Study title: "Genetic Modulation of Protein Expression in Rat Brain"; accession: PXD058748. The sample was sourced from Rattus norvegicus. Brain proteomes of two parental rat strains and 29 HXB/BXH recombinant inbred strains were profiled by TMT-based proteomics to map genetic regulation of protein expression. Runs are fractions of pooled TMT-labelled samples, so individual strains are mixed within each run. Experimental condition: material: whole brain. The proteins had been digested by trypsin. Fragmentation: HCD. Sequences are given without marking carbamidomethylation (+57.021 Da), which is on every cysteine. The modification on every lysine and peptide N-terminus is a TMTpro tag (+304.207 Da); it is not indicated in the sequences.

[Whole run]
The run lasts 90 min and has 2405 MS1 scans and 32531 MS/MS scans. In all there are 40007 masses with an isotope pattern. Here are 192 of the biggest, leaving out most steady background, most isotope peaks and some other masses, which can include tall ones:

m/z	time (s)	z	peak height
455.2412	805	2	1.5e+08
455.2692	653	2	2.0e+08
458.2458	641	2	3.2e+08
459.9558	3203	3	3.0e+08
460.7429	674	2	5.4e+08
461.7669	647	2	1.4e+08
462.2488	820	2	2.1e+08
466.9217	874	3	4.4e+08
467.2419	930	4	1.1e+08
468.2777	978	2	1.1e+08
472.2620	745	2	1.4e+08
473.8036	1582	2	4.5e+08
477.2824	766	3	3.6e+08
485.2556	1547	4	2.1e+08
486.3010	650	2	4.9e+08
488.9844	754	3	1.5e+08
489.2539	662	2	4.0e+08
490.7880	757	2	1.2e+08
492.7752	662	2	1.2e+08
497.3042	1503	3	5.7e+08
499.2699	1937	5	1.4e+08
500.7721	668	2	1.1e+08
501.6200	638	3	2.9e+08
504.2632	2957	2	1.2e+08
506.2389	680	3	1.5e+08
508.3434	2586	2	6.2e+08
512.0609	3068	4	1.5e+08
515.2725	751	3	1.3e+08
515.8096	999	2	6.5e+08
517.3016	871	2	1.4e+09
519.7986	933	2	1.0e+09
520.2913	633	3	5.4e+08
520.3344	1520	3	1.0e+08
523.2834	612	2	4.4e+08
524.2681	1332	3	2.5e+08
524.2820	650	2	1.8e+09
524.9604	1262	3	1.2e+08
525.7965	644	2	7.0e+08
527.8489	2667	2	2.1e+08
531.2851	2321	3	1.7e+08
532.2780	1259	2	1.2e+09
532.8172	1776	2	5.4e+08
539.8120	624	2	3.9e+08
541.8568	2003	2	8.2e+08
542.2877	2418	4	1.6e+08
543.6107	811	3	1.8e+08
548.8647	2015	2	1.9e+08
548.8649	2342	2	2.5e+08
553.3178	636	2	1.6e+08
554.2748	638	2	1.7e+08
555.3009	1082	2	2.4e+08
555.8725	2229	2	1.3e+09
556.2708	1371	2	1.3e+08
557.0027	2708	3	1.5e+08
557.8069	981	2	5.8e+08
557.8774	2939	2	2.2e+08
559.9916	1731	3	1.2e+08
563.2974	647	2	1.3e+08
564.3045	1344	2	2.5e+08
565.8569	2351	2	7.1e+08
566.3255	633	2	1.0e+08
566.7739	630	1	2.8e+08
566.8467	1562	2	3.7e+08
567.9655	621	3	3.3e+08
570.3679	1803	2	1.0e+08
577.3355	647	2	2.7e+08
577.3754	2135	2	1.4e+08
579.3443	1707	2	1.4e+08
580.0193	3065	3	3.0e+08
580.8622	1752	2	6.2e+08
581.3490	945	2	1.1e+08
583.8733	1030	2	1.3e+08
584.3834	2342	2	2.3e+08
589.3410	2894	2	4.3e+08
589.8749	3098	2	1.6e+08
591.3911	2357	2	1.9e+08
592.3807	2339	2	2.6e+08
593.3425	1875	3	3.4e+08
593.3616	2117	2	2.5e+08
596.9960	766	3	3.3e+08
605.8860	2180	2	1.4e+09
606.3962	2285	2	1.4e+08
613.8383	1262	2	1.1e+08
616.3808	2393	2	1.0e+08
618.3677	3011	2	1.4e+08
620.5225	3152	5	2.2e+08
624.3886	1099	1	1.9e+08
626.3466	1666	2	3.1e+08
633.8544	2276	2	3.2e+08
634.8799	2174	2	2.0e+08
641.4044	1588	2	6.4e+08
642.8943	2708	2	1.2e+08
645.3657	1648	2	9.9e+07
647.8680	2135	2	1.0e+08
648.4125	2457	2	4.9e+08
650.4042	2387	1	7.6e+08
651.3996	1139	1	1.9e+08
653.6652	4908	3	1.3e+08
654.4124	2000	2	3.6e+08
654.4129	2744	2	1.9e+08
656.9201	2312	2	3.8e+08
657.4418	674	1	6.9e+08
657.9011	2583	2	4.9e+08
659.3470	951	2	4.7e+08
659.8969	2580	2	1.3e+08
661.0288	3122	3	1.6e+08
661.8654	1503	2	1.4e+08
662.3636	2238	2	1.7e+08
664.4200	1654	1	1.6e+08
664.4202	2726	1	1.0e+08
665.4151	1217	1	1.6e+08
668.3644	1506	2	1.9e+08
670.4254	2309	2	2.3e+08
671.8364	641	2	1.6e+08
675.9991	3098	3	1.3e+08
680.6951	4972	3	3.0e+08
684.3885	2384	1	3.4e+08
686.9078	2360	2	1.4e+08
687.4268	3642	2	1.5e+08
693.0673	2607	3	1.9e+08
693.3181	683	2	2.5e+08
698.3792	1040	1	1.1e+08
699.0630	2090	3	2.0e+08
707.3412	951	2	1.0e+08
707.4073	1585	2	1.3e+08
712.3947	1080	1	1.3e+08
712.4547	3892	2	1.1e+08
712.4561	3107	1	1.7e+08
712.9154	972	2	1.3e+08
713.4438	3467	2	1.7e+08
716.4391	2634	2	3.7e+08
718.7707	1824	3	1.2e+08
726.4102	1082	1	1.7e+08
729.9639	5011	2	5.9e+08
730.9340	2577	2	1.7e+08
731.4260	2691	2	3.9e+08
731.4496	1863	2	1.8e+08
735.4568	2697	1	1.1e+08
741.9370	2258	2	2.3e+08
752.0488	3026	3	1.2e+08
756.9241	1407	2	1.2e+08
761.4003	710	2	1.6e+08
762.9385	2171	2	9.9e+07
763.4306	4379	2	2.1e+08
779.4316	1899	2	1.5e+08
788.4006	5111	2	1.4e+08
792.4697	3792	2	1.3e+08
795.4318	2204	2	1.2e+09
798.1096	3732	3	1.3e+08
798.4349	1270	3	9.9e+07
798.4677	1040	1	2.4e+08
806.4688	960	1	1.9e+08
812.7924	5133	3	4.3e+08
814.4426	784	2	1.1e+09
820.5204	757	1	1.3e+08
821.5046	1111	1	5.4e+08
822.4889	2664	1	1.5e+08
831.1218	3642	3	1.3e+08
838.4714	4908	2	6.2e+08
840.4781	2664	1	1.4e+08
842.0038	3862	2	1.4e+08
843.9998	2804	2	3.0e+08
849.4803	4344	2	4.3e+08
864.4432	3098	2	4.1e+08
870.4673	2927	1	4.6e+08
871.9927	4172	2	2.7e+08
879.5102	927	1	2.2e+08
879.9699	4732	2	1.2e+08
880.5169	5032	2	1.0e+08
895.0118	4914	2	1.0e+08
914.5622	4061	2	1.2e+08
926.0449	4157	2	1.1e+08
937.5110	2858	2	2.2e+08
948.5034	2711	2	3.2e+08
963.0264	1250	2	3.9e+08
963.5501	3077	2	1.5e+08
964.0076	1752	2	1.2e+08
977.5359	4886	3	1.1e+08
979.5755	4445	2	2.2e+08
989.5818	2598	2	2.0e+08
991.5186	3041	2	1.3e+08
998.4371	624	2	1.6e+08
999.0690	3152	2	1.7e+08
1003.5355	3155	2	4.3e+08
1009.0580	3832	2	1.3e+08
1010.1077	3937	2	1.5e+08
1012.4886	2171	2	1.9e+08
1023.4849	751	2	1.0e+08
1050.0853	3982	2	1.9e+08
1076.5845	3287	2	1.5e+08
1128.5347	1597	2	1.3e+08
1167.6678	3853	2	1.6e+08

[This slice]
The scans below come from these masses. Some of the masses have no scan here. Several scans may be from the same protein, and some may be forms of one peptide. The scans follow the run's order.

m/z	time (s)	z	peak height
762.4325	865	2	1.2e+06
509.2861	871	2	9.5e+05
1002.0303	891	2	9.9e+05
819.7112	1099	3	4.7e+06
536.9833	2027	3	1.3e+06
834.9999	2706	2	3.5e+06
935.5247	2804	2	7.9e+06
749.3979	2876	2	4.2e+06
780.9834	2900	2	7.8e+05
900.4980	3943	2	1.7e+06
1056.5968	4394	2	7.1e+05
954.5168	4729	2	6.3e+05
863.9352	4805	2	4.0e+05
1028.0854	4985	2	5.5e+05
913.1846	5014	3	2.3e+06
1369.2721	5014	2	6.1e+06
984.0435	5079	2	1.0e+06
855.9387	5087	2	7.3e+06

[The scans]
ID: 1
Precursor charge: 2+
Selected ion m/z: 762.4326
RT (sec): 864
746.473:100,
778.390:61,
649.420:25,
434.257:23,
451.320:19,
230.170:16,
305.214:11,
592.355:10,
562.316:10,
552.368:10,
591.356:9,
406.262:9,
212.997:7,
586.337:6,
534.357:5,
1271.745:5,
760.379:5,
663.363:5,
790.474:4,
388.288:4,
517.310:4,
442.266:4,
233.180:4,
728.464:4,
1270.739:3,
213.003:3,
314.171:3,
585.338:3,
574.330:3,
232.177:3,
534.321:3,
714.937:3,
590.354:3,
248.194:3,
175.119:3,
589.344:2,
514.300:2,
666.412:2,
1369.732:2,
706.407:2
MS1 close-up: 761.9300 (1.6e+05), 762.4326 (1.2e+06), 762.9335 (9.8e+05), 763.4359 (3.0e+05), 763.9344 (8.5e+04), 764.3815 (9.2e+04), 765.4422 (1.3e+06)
Putative peptide: EQTDPPTK
Estimated confidence: 99%
Protein: Layilin (Layn, A0ABK0L4T7)
Annotated peaks: {"305.214": "whole tag", "406.262": "a1", "434.257": "b1", "451.320": "y1", "534.321": "a2", "534.357": "y2-18", "552.368": "y2", "562.316": "b2", "649.420": "y3", "663.363": "b3", "728.464": "y4-18", "746.473": "y4", "760.379": "b4-18", "778.390": "b4"}

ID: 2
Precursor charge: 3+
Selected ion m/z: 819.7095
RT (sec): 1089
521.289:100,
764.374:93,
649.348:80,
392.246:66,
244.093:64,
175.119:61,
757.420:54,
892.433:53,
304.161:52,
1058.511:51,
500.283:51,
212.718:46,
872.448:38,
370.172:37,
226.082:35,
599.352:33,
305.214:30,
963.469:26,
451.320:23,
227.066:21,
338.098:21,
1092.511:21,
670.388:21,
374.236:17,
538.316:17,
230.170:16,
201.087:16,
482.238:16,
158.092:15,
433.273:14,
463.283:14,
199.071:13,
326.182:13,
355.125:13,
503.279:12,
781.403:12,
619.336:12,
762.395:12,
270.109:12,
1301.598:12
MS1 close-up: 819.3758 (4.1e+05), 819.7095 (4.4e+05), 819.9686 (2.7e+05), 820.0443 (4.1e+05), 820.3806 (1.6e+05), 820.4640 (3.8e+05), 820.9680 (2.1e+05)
Putative peptide: SEQDQAENEGEDSAVLM[+15.9949]ER
Estimated confidence: 90%
Protein: Eukaryotic translation initiation factor 3 subunit C (Eif3c, B5DFC8)
Annotated peaks: {"158.092": "y1-17", "175.119": "y1", "201.087": "internal-AE", "244.093": "internal-QD", "304.161": "y2", "305.214": "whole tag", "392.246": "b1", "500.283": "y4-64", "503.279": "b2-18", "521.289": "b2", "599.352": "y5-64", "649.348": "b3", "670.388": "y6-64", "757.420": "y7-64", "764.374": "b4", "872.448": "y8-64", "892.433": "b5", "963.469": "b6", "1058.511": "y10-64", "1092.511": "b7", "1301.598": "y12-64"}

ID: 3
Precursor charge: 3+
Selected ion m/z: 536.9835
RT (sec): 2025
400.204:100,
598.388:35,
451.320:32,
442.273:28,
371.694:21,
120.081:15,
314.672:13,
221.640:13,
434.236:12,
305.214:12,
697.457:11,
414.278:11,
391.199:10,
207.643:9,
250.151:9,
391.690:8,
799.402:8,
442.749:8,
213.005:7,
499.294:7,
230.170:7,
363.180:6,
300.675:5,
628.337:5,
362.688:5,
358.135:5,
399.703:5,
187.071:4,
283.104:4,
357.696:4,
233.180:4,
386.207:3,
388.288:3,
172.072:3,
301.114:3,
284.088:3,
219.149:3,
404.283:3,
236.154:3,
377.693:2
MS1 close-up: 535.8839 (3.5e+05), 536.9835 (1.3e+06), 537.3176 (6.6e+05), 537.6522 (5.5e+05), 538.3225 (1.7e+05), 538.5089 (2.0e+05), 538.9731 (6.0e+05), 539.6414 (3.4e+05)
Putative peptide: HGENGLVFK
Estimated confidence: 99%
Protein: Chitobiosyldiphosphodolichol beta-mannosyltransferase (Alg1, D4A5S6)
Annotated peaks: {"120.081": "imm(F)", "172.072": "internal-NG", "187.071": "internal-GE", "221.640": "b1(2+)", "250.151": "b2(2+)", "283.104": "internal-GEN-18", "301.114": "internal-GEN", "305.214": "whole tag", "314.672": "b3(2+)", "358.135": "internal-GENG", "362.688": "b4-18(2+)", "363.180": "b4-17(2+)", "371.694": "b4(2+)", "391.199": "b5-18(2+)", "391.690": "b5-17(2+)", "400.204": "b5(2+)", "414.278": "a1", "442.273": "b1", "451.320": "y1", "499.294": "b2", "598.388": "y2", "628.337": "b3", "697.457": "y3", "799.402": "b5"}

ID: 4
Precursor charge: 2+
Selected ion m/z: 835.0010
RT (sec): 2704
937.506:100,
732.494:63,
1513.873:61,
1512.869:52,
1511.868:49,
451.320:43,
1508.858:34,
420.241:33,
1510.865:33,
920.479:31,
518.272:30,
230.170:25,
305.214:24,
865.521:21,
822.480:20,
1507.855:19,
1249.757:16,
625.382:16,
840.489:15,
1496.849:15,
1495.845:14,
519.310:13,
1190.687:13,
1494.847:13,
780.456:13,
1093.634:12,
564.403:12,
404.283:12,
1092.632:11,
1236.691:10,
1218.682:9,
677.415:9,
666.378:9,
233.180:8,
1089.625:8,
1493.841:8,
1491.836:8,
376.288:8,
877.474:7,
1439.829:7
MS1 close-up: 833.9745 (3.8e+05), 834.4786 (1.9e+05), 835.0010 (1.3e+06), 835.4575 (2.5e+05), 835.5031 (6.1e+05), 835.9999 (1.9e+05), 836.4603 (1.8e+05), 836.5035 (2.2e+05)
Putative peptide: DVFRDPALK
Estimated confidence: 99%
Protein: Large ribosomal subunit protein eL27 (Rpl27, P61354)
Annotated peaks: {"305.214": "whole tag", "420.241": "b1", "451.320": "y1", "518.272": "internal-VFRD", "519.310": "b2", "564.403": "y2", "625.382": "y8(2+)", "666.378": "b3", "732.494": "y4", "822.480": "b4", "920.479": "b5-17", "937.506": "b5", "1190.687": "a8", "1218.682": "b8", "1249.757": "y8"}

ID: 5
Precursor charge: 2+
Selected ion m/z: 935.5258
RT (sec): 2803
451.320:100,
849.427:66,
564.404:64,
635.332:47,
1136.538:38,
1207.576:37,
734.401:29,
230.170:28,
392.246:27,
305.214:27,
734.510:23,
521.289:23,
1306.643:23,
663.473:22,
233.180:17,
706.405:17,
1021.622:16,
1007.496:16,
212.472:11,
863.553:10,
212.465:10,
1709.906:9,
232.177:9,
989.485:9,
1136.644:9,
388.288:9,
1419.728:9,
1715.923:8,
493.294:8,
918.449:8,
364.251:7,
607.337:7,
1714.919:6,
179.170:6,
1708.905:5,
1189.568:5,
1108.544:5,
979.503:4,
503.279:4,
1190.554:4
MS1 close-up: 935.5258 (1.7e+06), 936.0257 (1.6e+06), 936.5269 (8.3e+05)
Putative peptide: SENVDSAEAVLK
Estimated confidence: 99%
Protein: Contactin associated protein family member 4 (Cntnap4, A0ABK0L7V6)
Annotated peaks: {"305.214": "whole tag", "364.251": "a1", "392.246": "b1", "451.320": "y1", "493.294": "a2", "503.279": "b2-18", "521.289": "b2", "564.404": "y2", "607.337": "a3", "635.332": "b3", "663.473": "y3", "706.405": "a4", "734.401": "b4", "734.510": "y4", "849.427": "b5", "863.553": "y5", "918.449": "b6-18", "979.503": "a7", "989.485": "b7-18", "1007.496": "b7", "1021.622": "y7", "1108.544": "a8", "1136.538": "b8", "1136.644": "y8", "1189.568": "b9-18", "1190.554": "b9-17", "1207.576": "b9", "1306.643": "b10", "1419.728": "b11"}

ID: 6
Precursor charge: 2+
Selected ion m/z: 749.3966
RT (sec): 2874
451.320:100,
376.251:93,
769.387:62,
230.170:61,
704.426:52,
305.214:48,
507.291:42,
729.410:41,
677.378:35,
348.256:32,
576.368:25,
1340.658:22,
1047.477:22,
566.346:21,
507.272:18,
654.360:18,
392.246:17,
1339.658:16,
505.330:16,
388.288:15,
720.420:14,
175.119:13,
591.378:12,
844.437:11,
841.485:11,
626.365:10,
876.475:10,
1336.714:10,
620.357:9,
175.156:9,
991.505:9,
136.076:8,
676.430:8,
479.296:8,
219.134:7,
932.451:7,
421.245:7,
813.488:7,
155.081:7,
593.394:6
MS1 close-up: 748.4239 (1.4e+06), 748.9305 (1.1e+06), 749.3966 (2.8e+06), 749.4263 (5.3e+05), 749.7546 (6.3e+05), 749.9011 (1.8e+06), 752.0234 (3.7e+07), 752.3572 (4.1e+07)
Putative peptide: AMFDYDK
Estimated confidence: 99%
Protein: Disks large homolog 2 (Dlg2, Q63622)
Annotated peaks: {"136.076": "imm(Y)", "305.214": "whole tag", "348.256": "a1", "376.251": "b1", "451.320": "y1", "479.296": "a2", "507.291": "b2", "566.346": "y2", "626.365": "a3", "654.360": "b3", "729.410": "y3", "769.387": "b4", "844.437": "y4", "932.451": "b5", "991.505": "y5", "1047.477": "b6"}

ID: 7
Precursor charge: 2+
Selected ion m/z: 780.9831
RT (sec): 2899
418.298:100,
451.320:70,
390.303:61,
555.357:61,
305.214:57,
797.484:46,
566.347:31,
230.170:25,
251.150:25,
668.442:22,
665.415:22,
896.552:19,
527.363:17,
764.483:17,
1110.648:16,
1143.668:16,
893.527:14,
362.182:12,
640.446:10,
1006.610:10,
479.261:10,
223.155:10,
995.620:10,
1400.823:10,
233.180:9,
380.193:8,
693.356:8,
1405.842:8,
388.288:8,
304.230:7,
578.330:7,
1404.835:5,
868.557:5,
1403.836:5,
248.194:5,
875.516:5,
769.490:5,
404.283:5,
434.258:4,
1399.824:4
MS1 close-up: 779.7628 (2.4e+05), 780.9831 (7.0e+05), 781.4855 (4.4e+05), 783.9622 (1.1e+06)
Putative peptide: IHLEVVDK
Estimated confidence: 99%
Protein: Sodium channel regulatory subunit beta-1 (Scn1b, Q00954)
Annotated peaks: {"223.155": "internal-HL-28", "251.150": "internal-HL", "305.214": "whole tag", "362.182": "internal-HLE-18", "380.193": "internal-HLE", "390.303": "a1", "418.298": "b1", "451.320": "y1", "479.261": "internal-HLEV", "527.363": "a2", "555.357": "b2", "566.347": "y2", "640.446": "a3", "665.415": "y3", "668.442": "b3", "764.483": "y4", "769.490": "a4", "797.484": "b4", "868.557": "a5", "875.516": "y5-18", "893.527": "y5", "896.552": "b5", "995.620": "b6", "1006.610": "y6", "1110.648": "b7", "1143.668": "y7"}

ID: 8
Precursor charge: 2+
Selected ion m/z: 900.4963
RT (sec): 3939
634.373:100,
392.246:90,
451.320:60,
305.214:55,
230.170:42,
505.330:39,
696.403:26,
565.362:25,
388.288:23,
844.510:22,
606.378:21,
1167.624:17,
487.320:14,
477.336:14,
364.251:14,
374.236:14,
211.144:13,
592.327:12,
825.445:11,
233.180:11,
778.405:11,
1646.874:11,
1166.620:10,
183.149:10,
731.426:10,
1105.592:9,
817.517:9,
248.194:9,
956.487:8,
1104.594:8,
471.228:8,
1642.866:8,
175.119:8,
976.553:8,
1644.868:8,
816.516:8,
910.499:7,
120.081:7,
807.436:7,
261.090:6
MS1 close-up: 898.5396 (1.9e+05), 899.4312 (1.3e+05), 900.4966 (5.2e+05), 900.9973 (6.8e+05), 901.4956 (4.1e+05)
Putative peptide: SLEPLMEMNK
Estimated confidence: 99%
Protein: Disks large homolog 2 (Dlg2, Q63622)
Annotated peaks: {"183.149": "internal-PL-28", "211.144": "internal-PL", "261.090": "internal-ME", "305.214": "whole tag", "364.251": "a1", "392.246": "b1", "451.320": "y1", "471.228": "internal-EPLM", "477.336": "a2", "487.320": "b2-18", "505.330": "b2", "565.362": "y2", "606.378": "a3", "634.373": "b3", "696.403": "y3", "731.426": "b4", "807.436": "y4-18", "816.516": "a5", "825.445": "y4", "844.510": "b5", "956.487": "y5", "1104.594": "b7", "1105.592": "b7 13C", "1166.620": "y7"}

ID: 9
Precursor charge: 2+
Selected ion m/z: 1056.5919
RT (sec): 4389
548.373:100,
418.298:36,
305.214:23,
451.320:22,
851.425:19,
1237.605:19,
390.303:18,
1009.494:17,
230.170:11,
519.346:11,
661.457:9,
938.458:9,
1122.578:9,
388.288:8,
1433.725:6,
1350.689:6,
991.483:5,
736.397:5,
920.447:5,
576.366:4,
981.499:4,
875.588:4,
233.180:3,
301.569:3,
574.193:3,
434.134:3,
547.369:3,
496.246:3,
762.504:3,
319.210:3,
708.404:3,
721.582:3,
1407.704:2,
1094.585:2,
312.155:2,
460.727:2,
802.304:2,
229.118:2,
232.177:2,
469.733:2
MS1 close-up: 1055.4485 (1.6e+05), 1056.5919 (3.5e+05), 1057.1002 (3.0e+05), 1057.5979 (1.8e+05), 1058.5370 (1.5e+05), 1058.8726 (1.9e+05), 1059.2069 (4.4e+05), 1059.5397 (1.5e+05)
Putative peptide: ITGCDSAIDLTLPK
Estimated confidence: 99%
Protein: Sec1 family domain containing 2 (Scfd2, Q5U2R9)
Annotated peaks: {"229.118": "internal-ID", "305.214": "whole tag", "390.303": "a1", "418.298": "b1", "434.134": "internal-TGCD", "451.320": "y1", "519.346": "b2", "548.373": "y2", "576.366": "b3", "661.457": "y3", "708.404": "a4", "736.397": "b4", "762.504": "y4", "851.425": "b5", "875.588": "y5", "920.447": "b6-18", "938.458": "b6", "981.499": "a7", "991.483": "b7-18", "1009.494": "b7", "1094.585": "a8", "1122.578": "b8", "1237.605": "b9", "1350.689": "b10", "1433.725": "b11-18"}

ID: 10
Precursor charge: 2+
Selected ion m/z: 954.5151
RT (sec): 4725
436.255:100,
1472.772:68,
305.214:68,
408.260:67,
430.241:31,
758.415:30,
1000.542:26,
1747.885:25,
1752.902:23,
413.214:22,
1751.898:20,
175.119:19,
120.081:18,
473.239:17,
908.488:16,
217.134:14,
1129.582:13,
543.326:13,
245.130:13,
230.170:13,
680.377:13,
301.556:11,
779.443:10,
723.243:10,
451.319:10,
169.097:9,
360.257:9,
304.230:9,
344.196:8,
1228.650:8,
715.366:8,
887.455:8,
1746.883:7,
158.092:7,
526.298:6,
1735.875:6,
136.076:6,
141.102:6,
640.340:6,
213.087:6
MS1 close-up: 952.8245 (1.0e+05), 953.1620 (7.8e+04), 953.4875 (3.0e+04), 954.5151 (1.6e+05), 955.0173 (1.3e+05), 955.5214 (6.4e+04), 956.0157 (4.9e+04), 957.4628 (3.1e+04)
Putative peptide: MPFVELETNLPASR
Estimated confidence: 99%
Protein: D-dopachrome decarboxylase (Ddt, P80254)
Annotated peaks: {"120.081": "imm(F)", "141.102": "internal-PA-28", "158.092": "y1-17", "169.097": "internal-PA", "175.119": "y1", "217.134": "internal-PF-28", "245.130": "internal-PF", "305.214": "whole tag", "344.196": "internal-PFV", "408.260": "a1", "413.214": "y4-17", "430.241": "y4", "436.255": "b1", "473.239": "internal-PFVE", "526.298": "y5-17", "543.326": "y5", "640.340": "y6-17", "680.377": "b3", "715.366": "internal-PFVELE", "758.415": "y7", "779.443": "b4", "887.455": "y8", "908.488": "b5", "1000.542": "y9", "1129.582": "y10", "1228.650": "y11", "1472.772": "y13"}

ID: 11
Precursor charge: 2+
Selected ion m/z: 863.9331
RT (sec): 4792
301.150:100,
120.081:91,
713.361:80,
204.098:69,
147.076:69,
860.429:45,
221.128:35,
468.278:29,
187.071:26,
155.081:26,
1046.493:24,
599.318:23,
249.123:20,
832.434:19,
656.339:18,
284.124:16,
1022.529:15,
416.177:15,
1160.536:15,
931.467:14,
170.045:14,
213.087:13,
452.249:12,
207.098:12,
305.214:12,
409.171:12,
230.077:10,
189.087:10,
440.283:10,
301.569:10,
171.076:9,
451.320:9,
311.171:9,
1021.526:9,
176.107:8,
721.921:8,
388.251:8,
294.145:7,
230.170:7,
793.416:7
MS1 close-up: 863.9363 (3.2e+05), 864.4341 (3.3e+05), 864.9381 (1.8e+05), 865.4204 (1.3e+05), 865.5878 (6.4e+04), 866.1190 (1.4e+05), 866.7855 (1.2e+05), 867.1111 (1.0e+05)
Putative peptide: M[+15.9949]FGSNLDLLDPGQ
Estimated confidence: 99%
Protein: cAMP-dependent protein kinase type II-alpha regulatory subunit (Prkar2a, P12368)
Annotated peaks: {"120.081": "imm(F)", "147.076": "y1", "155.081": "internal-PG", "187.071": "y2-17", "204.098": "y2", "213.087": "internal-DP", "284.124": "y3-17", "301.150": "y3", "305.214": "whole tag", "416.177": "y4", "452.249": "b1", "599.318": "b2", "656.339": "b3", "793.416": "b5-64", "1021.526": "b7-64"}

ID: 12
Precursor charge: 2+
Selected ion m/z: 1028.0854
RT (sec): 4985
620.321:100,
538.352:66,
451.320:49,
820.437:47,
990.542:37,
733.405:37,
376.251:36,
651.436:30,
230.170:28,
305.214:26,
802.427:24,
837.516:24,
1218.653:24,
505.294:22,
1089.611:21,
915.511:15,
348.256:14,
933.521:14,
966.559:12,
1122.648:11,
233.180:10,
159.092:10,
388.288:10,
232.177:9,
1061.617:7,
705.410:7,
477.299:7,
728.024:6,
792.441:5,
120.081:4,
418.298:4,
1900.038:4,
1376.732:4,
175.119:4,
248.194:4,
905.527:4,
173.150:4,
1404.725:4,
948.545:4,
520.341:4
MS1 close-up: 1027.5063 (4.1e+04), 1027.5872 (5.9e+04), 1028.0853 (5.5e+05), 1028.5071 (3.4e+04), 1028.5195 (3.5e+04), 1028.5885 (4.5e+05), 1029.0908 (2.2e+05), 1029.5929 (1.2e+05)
Putative peptide: AEDLSLGVEWLSK
Estimated confidence: 99%
Protein: Matrix metallopeptidase 17 (Mmp17, D3ZXJ0)
Annotated peaks: {"159.092": "imm(W)", "305.214": "whole tag", "348.256": "a1", "376.251": "b1", "451.320": "y1", "477.299": "a2", "505.294": "b2", "520.341": "y2-18", "538.352": "y2", "620.321": "b3", "651.436": "y3", "705.410": "a4", "733.405": "b4", "792.441": "a5", "802.427": "b5-18", "820.437": "b5", "837.516": "y4", "905.527": "a6", "915.511": "b6-18", "933.521": "b6", "948.545": "y5-18", "966.559": "y5", "990.542": "b7", "1061.617": "a8", "1089.611": "b8", "1122.648": "y7", "1218.653": "b9", "1376.732": "a10", "1404.725": "b10"}

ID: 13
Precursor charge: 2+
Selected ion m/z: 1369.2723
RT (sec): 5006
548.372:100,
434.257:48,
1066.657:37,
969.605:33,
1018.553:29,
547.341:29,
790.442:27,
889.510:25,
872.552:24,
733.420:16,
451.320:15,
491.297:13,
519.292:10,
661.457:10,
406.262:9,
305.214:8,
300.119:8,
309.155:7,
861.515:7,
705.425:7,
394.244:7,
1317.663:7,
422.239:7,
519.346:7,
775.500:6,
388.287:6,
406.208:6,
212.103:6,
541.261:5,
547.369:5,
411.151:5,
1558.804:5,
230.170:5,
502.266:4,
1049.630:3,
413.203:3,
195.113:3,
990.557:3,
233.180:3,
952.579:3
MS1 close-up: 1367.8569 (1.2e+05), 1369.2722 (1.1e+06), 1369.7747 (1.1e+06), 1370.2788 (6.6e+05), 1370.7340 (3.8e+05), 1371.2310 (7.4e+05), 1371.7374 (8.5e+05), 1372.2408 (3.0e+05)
Putative peptide: EIWGVEPSDLQIPPPNLPK
Estimated confidence: 99%
Protein: Alpha-1,4 glucan phosphorylase (Pygb, A0A8I6G9W3)
Annotated peaks: {"195.113": "internal-PP", "212.103": "internal-PN", "300.119": "internal-PSD", "305.214": "whole tag", "309.155": "internal-PPN", "406.208": "internal-PPPN", "406.262": "a1", "413.203": "internal-VEPS", "422.239": "internal-PPNL", "434.257": "b1", "451.320": "y1", "519.292": "internal-PPPNL", "519.346": "a2", "541.261": "internal-PSDLQ", "547.341": "b2", "548.372": "y2", "661.457": "y3", "705.425": "a3", "733.420": "b3", "775.500": "y4", "790.442": "b4", "861.515": "a5", "872.552": "y5", "889.510": "b5", "952.579": "y6-17", "969.605": "y6", "990.557": "a6", "1018.553": "b6", "1049.630": "y7-17", "1066.657": "y7", "1317.663": "b9", "1558.804": "b11"}

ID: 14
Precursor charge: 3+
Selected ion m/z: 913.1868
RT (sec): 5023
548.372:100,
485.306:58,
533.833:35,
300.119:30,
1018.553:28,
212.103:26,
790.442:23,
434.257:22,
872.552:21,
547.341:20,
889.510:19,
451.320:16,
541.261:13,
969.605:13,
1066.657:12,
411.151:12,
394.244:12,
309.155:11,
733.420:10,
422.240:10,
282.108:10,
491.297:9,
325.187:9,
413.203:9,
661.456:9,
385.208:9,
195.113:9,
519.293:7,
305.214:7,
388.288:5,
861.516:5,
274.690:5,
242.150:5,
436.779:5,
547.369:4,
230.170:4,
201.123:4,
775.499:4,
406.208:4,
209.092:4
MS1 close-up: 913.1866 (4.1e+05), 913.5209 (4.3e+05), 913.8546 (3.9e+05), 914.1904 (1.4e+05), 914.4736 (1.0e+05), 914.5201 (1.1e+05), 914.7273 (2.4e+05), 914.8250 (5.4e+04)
Same neutral mass as scan 13, at another charge and at about the same time. The peaks in common include that scan's b6, y1, y2, y3, y4, y5, y6 and y7.
Putative peptide: EIWGVEPSDLQIPPPNLPK
Estimated confidence: 99%
Protein: Alpha-1,4 glucan phosphorylase (Pygb, A0A8I6G9W3)
Annotated peaks: {"195.113": "internal-PP", "212.103": "internal-PN", "242.150": "internal-LQ", "274.690": "y2(2+)", "282.108": "internal-PSD-18", "300.119": "internal-PSD", "305.214": "whole tag", "309.155": "internal-PPN", "325.187": "internal-PNL", "406.208": "internal-PPPN", "413.203": "internal-VEPS", "422.240": "internal-PPNL", "434.257": "b1", "436.779": "y5(2+)", "451.320": "y1", "485.306": "y6(2+)", "519.293": "internal-PPPNL", "533.833": "y7(2+)", "541.261": "internal-PSDLQ", "547.341": "b2", "548.372": "y2", "661.456": "y3", "733.420": "b3", "775.499": "y4", "790.442": "b4", "861.516": "a5", "872.552": "y5", "889.510": "b5", "969.605": "y6", "1018.553": "b6", "1066.657": "y7"}

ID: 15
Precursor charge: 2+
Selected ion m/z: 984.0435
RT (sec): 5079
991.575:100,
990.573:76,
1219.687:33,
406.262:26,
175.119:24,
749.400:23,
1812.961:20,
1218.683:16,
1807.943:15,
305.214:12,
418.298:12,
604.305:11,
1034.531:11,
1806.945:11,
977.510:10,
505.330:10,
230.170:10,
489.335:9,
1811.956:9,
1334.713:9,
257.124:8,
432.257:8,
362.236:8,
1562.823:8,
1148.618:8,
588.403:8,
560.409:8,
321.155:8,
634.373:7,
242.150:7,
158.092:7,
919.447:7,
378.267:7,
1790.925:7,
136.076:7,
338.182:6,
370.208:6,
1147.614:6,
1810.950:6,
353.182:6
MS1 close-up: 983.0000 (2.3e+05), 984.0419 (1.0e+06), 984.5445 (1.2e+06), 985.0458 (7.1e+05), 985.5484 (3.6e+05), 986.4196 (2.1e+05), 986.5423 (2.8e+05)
Putative peptide: TVEDLDGLIQQIYR
Estimated confidence: 99%
Protein: A kinase (PRKA) anchor protein 8-like (Akap8l, A0A9K3Y6N0)
Annotated peaks: {"136.076": "imm(Y)", "158.092": "y1-17", "175.119": "y1", "242.150": "internal-IQ", "257.124": "internal-QQ", "305.214": "whole tag", "321.155": "y2-17", "338.182": "y2", "370.208": "internal-IQQ", "378.267": "a1", "406.262": "b1", "505.330": "b2", "634.373": "b3", "749.400": "b4", "977.510": "b6", "990.573": "y8", "1034.531": "b7", "1147.614": "b8", "1148.618": "b8 13C", "1218.683": "y10"}

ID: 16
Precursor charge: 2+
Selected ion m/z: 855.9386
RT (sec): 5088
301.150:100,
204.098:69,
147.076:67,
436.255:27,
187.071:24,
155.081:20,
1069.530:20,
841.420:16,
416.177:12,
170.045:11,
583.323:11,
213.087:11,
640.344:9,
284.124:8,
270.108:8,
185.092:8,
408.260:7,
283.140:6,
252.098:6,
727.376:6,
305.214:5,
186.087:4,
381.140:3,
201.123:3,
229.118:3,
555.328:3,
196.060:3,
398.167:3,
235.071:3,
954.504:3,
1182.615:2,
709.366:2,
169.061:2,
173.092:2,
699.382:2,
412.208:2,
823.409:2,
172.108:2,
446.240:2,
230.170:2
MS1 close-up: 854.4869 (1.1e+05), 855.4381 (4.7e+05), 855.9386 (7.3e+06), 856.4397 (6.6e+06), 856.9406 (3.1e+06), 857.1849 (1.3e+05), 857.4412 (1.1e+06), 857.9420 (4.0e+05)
Compared with scan 11, this peptide measures about 15.99 Da lighter. Shared peaks include that scan's y1, y2, y3 and y4. Moved by the same mass: that scan's b1 to 436.255, b2 to 583.323, b3 to 640.344.
Putative peptide: MFGSNLDLLDPGQ
Estimated confidence: 99%
Protein: cAMP-dependent protein kinase type II-alpha regulatory subunit (Prkar2a, P12368)
Annotated peaks: {"147.076": "y1", "155.081": "internal-PG", "185.092": "internal-DP-28", "186.087": "y2-18", "187.071": "y2-17", "201.123": "internal-LD-28", "204.098": "y2", "213.087": "internal-DP", "229.118": "internal-LD", "270.108": "internal-DPG", "283.140": "y3-18", "284.124": "y3-17", "301.150": "y3", "305.214": "whole tag", "398.167": "y4-18", "408.260": "a1", "416.177": "y4", "436.255": "b1", "555.328": "a2", "583.323": "b2", "640.344": "b3", "699.382": "a4", "709.366": "b4-18", "727.376": "b4", "823.409": "b5-18", "841.420": "b5", "954.504": "b6", "1069.530": "b7", "1182.615": "b8"}

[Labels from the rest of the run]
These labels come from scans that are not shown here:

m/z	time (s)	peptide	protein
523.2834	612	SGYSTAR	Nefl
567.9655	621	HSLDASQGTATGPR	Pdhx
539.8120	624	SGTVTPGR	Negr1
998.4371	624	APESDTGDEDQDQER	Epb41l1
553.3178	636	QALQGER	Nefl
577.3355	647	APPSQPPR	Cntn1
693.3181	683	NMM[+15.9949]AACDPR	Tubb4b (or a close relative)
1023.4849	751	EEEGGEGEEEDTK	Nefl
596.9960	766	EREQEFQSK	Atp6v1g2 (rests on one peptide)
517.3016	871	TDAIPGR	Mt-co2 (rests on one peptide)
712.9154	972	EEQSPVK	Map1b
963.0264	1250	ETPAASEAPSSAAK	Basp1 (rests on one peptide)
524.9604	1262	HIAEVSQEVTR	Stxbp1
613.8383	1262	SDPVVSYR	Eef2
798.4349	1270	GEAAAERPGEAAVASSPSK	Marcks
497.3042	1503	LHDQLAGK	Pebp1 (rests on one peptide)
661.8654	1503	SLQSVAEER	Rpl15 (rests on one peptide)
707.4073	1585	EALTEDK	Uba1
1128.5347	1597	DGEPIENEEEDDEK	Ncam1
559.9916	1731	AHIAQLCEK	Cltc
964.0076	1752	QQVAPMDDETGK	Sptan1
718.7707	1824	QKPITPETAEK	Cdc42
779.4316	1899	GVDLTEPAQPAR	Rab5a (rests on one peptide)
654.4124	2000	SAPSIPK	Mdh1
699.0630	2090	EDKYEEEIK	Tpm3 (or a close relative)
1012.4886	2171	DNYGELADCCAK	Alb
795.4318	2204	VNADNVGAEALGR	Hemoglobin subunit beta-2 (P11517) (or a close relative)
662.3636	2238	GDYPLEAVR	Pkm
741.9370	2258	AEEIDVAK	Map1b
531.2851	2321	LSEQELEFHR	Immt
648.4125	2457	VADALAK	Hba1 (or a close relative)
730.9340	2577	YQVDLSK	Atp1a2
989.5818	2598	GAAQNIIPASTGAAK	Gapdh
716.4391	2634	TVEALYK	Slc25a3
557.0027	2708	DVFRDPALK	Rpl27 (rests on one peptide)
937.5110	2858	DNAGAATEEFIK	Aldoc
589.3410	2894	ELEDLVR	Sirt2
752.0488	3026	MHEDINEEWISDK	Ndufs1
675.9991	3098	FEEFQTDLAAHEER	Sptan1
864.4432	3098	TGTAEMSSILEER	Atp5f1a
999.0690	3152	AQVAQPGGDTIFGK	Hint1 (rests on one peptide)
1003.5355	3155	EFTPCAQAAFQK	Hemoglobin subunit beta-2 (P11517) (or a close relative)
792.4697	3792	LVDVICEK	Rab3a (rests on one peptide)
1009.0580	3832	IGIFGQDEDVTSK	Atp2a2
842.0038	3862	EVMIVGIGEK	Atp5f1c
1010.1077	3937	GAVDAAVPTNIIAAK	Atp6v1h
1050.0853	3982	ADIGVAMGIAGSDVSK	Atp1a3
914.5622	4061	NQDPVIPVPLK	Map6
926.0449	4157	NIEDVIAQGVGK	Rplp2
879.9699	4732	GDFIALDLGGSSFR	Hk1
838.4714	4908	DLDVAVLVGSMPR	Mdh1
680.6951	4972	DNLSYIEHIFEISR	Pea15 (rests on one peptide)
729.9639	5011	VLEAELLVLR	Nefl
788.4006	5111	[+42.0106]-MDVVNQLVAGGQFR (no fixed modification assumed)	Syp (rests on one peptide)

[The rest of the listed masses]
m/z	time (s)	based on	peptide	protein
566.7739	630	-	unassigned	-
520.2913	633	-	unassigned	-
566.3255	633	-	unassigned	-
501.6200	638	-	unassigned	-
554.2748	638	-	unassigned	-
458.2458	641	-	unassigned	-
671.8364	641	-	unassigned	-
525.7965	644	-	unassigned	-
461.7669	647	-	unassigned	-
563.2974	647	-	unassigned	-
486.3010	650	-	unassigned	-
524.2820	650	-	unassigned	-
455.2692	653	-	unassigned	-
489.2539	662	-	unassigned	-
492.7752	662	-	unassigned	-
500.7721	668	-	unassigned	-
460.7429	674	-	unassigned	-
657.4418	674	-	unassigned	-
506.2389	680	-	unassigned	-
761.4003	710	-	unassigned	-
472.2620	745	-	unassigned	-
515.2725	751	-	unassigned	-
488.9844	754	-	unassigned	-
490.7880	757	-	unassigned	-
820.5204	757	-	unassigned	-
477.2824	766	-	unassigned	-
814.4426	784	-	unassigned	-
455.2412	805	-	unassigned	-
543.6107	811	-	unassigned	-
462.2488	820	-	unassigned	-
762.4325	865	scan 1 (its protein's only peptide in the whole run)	EQTDPPTK	Layn (rests on one peptide)
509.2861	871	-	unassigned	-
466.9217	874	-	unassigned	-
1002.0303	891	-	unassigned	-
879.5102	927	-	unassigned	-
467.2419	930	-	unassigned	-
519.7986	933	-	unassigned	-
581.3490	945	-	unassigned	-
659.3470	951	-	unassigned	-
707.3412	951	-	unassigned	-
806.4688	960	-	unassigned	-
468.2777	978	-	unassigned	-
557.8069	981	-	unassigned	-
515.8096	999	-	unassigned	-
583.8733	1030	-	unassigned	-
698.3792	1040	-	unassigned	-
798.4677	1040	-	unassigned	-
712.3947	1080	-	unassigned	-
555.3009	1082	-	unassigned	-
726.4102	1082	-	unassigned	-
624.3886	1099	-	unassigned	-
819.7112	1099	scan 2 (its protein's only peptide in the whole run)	SEQDQAENEGEDSAVLM[+15.9949]ER	Eif3c (rests on one peptide)
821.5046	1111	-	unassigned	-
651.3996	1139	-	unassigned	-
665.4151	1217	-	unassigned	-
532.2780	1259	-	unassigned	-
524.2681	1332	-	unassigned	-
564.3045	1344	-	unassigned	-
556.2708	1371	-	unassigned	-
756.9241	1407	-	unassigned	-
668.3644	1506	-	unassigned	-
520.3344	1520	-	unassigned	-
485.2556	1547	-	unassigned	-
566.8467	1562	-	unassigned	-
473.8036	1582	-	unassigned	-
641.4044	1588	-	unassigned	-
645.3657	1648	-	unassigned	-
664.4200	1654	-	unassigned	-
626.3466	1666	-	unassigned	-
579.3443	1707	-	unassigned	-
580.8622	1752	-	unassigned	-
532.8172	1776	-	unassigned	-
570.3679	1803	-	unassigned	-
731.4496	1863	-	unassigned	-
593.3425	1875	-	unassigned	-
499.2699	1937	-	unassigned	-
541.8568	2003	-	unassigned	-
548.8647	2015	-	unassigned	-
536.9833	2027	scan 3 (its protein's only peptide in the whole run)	HGENGLVFK	Alg1 (rests on one peptide)
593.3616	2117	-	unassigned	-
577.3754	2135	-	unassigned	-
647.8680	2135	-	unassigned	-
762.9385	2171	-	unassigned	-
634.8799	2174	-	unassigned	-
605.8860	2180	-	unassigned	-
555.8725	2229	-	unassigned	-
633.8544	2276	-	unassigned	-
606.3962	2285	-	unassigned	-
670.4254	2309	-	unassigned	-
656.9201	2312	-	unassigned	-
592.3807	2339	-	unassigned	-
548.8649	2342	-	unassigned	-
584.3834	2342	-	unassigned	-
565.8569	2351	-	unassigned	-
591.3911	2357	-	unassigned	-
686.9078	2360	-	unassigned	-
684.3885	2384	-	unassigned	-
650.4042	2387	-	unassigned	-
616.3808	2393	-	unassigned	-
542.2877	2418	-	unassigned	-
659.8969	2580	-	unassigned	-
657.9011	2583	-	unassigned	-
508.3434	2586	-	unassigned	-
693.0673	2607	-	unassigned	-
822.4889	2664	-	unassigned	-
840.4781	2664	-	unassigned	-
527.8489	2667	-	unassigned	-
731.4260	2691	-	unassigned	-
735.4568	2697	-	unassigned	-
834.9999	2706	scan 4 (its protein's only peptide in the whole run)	DVFRDPALK	Rpl27 (rests on one peptide)
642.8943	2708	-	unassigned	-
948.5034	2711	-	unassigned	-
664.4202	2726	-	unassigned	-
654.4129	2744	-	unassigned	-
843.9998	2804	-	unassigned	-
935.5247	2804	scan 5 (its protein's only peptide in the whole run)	SENVDSAEAVLK	Cntnap4 (rests on one peptide)
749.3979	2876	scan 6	AMFDYDK	Dlg2
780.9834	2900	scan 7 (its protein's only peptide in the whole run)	IHLEVVDK	Scn1b (rests on one peptide)
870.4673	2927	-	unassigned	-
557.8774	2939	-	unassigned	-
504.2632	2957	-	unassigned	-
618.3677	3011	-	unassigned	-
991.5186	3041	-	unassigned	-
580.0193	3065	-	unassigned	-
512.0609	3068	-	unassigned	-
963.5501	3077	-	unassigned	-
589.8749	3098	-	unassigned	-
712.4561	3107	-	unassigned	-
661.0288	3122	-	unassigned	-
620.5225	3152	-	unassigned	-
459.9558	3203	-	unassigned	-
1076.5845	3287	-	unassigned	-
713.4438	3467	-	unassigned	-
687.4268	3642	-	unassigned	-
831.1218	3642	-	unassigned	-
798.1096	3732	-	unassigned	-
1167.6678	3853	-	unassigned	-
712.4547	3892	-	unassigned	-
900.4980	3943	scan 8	SLEPLMEMNK	Dlg2
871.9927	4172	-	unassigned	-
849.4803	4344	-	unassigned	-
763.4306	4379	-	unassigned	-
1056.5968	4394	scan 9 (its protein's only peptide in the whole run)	ITGCDSAIDLTLPK	Scfd2 (rests on one peptide)
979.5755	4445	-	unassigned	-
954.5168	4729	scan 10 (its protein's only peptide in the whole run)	MPFVELETNLPASR	Ddt (rests on one peptide)
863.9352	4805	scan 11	M[+15.9949]FGSNLDLLDPGQ	Prkar2a
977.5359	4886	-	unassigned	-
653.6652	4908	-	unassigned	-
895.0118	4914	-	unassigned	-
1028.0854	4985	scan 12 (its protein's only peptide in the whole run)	AEDLSLGVEWLSK	Mmp17 (rests on one peptide)
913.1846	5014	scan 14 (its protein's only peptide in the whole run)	EIWGVEPSDLQIPPPNLPK	Pygb (rests on one peptide)
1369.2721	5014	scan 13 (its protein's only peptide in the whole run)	EIWGVEPSDLQIPPPNLPK	Pygb (rests on one peptide)
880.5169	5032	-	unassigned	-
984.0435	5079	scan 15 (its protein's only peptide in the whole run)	TVEDLDGLIQQIYR	Akap8l (rests on one peptide)
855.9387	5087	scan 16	MFGSNLDLLDPGQ	Prkar2a
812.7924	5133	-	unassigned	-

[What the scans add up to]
- Scans 6 and 8: 2 peptides of Disks large homolog 2 (Dlg2, Q63622). These scans cover residues 543-549 and 782-791 of its 852 residues.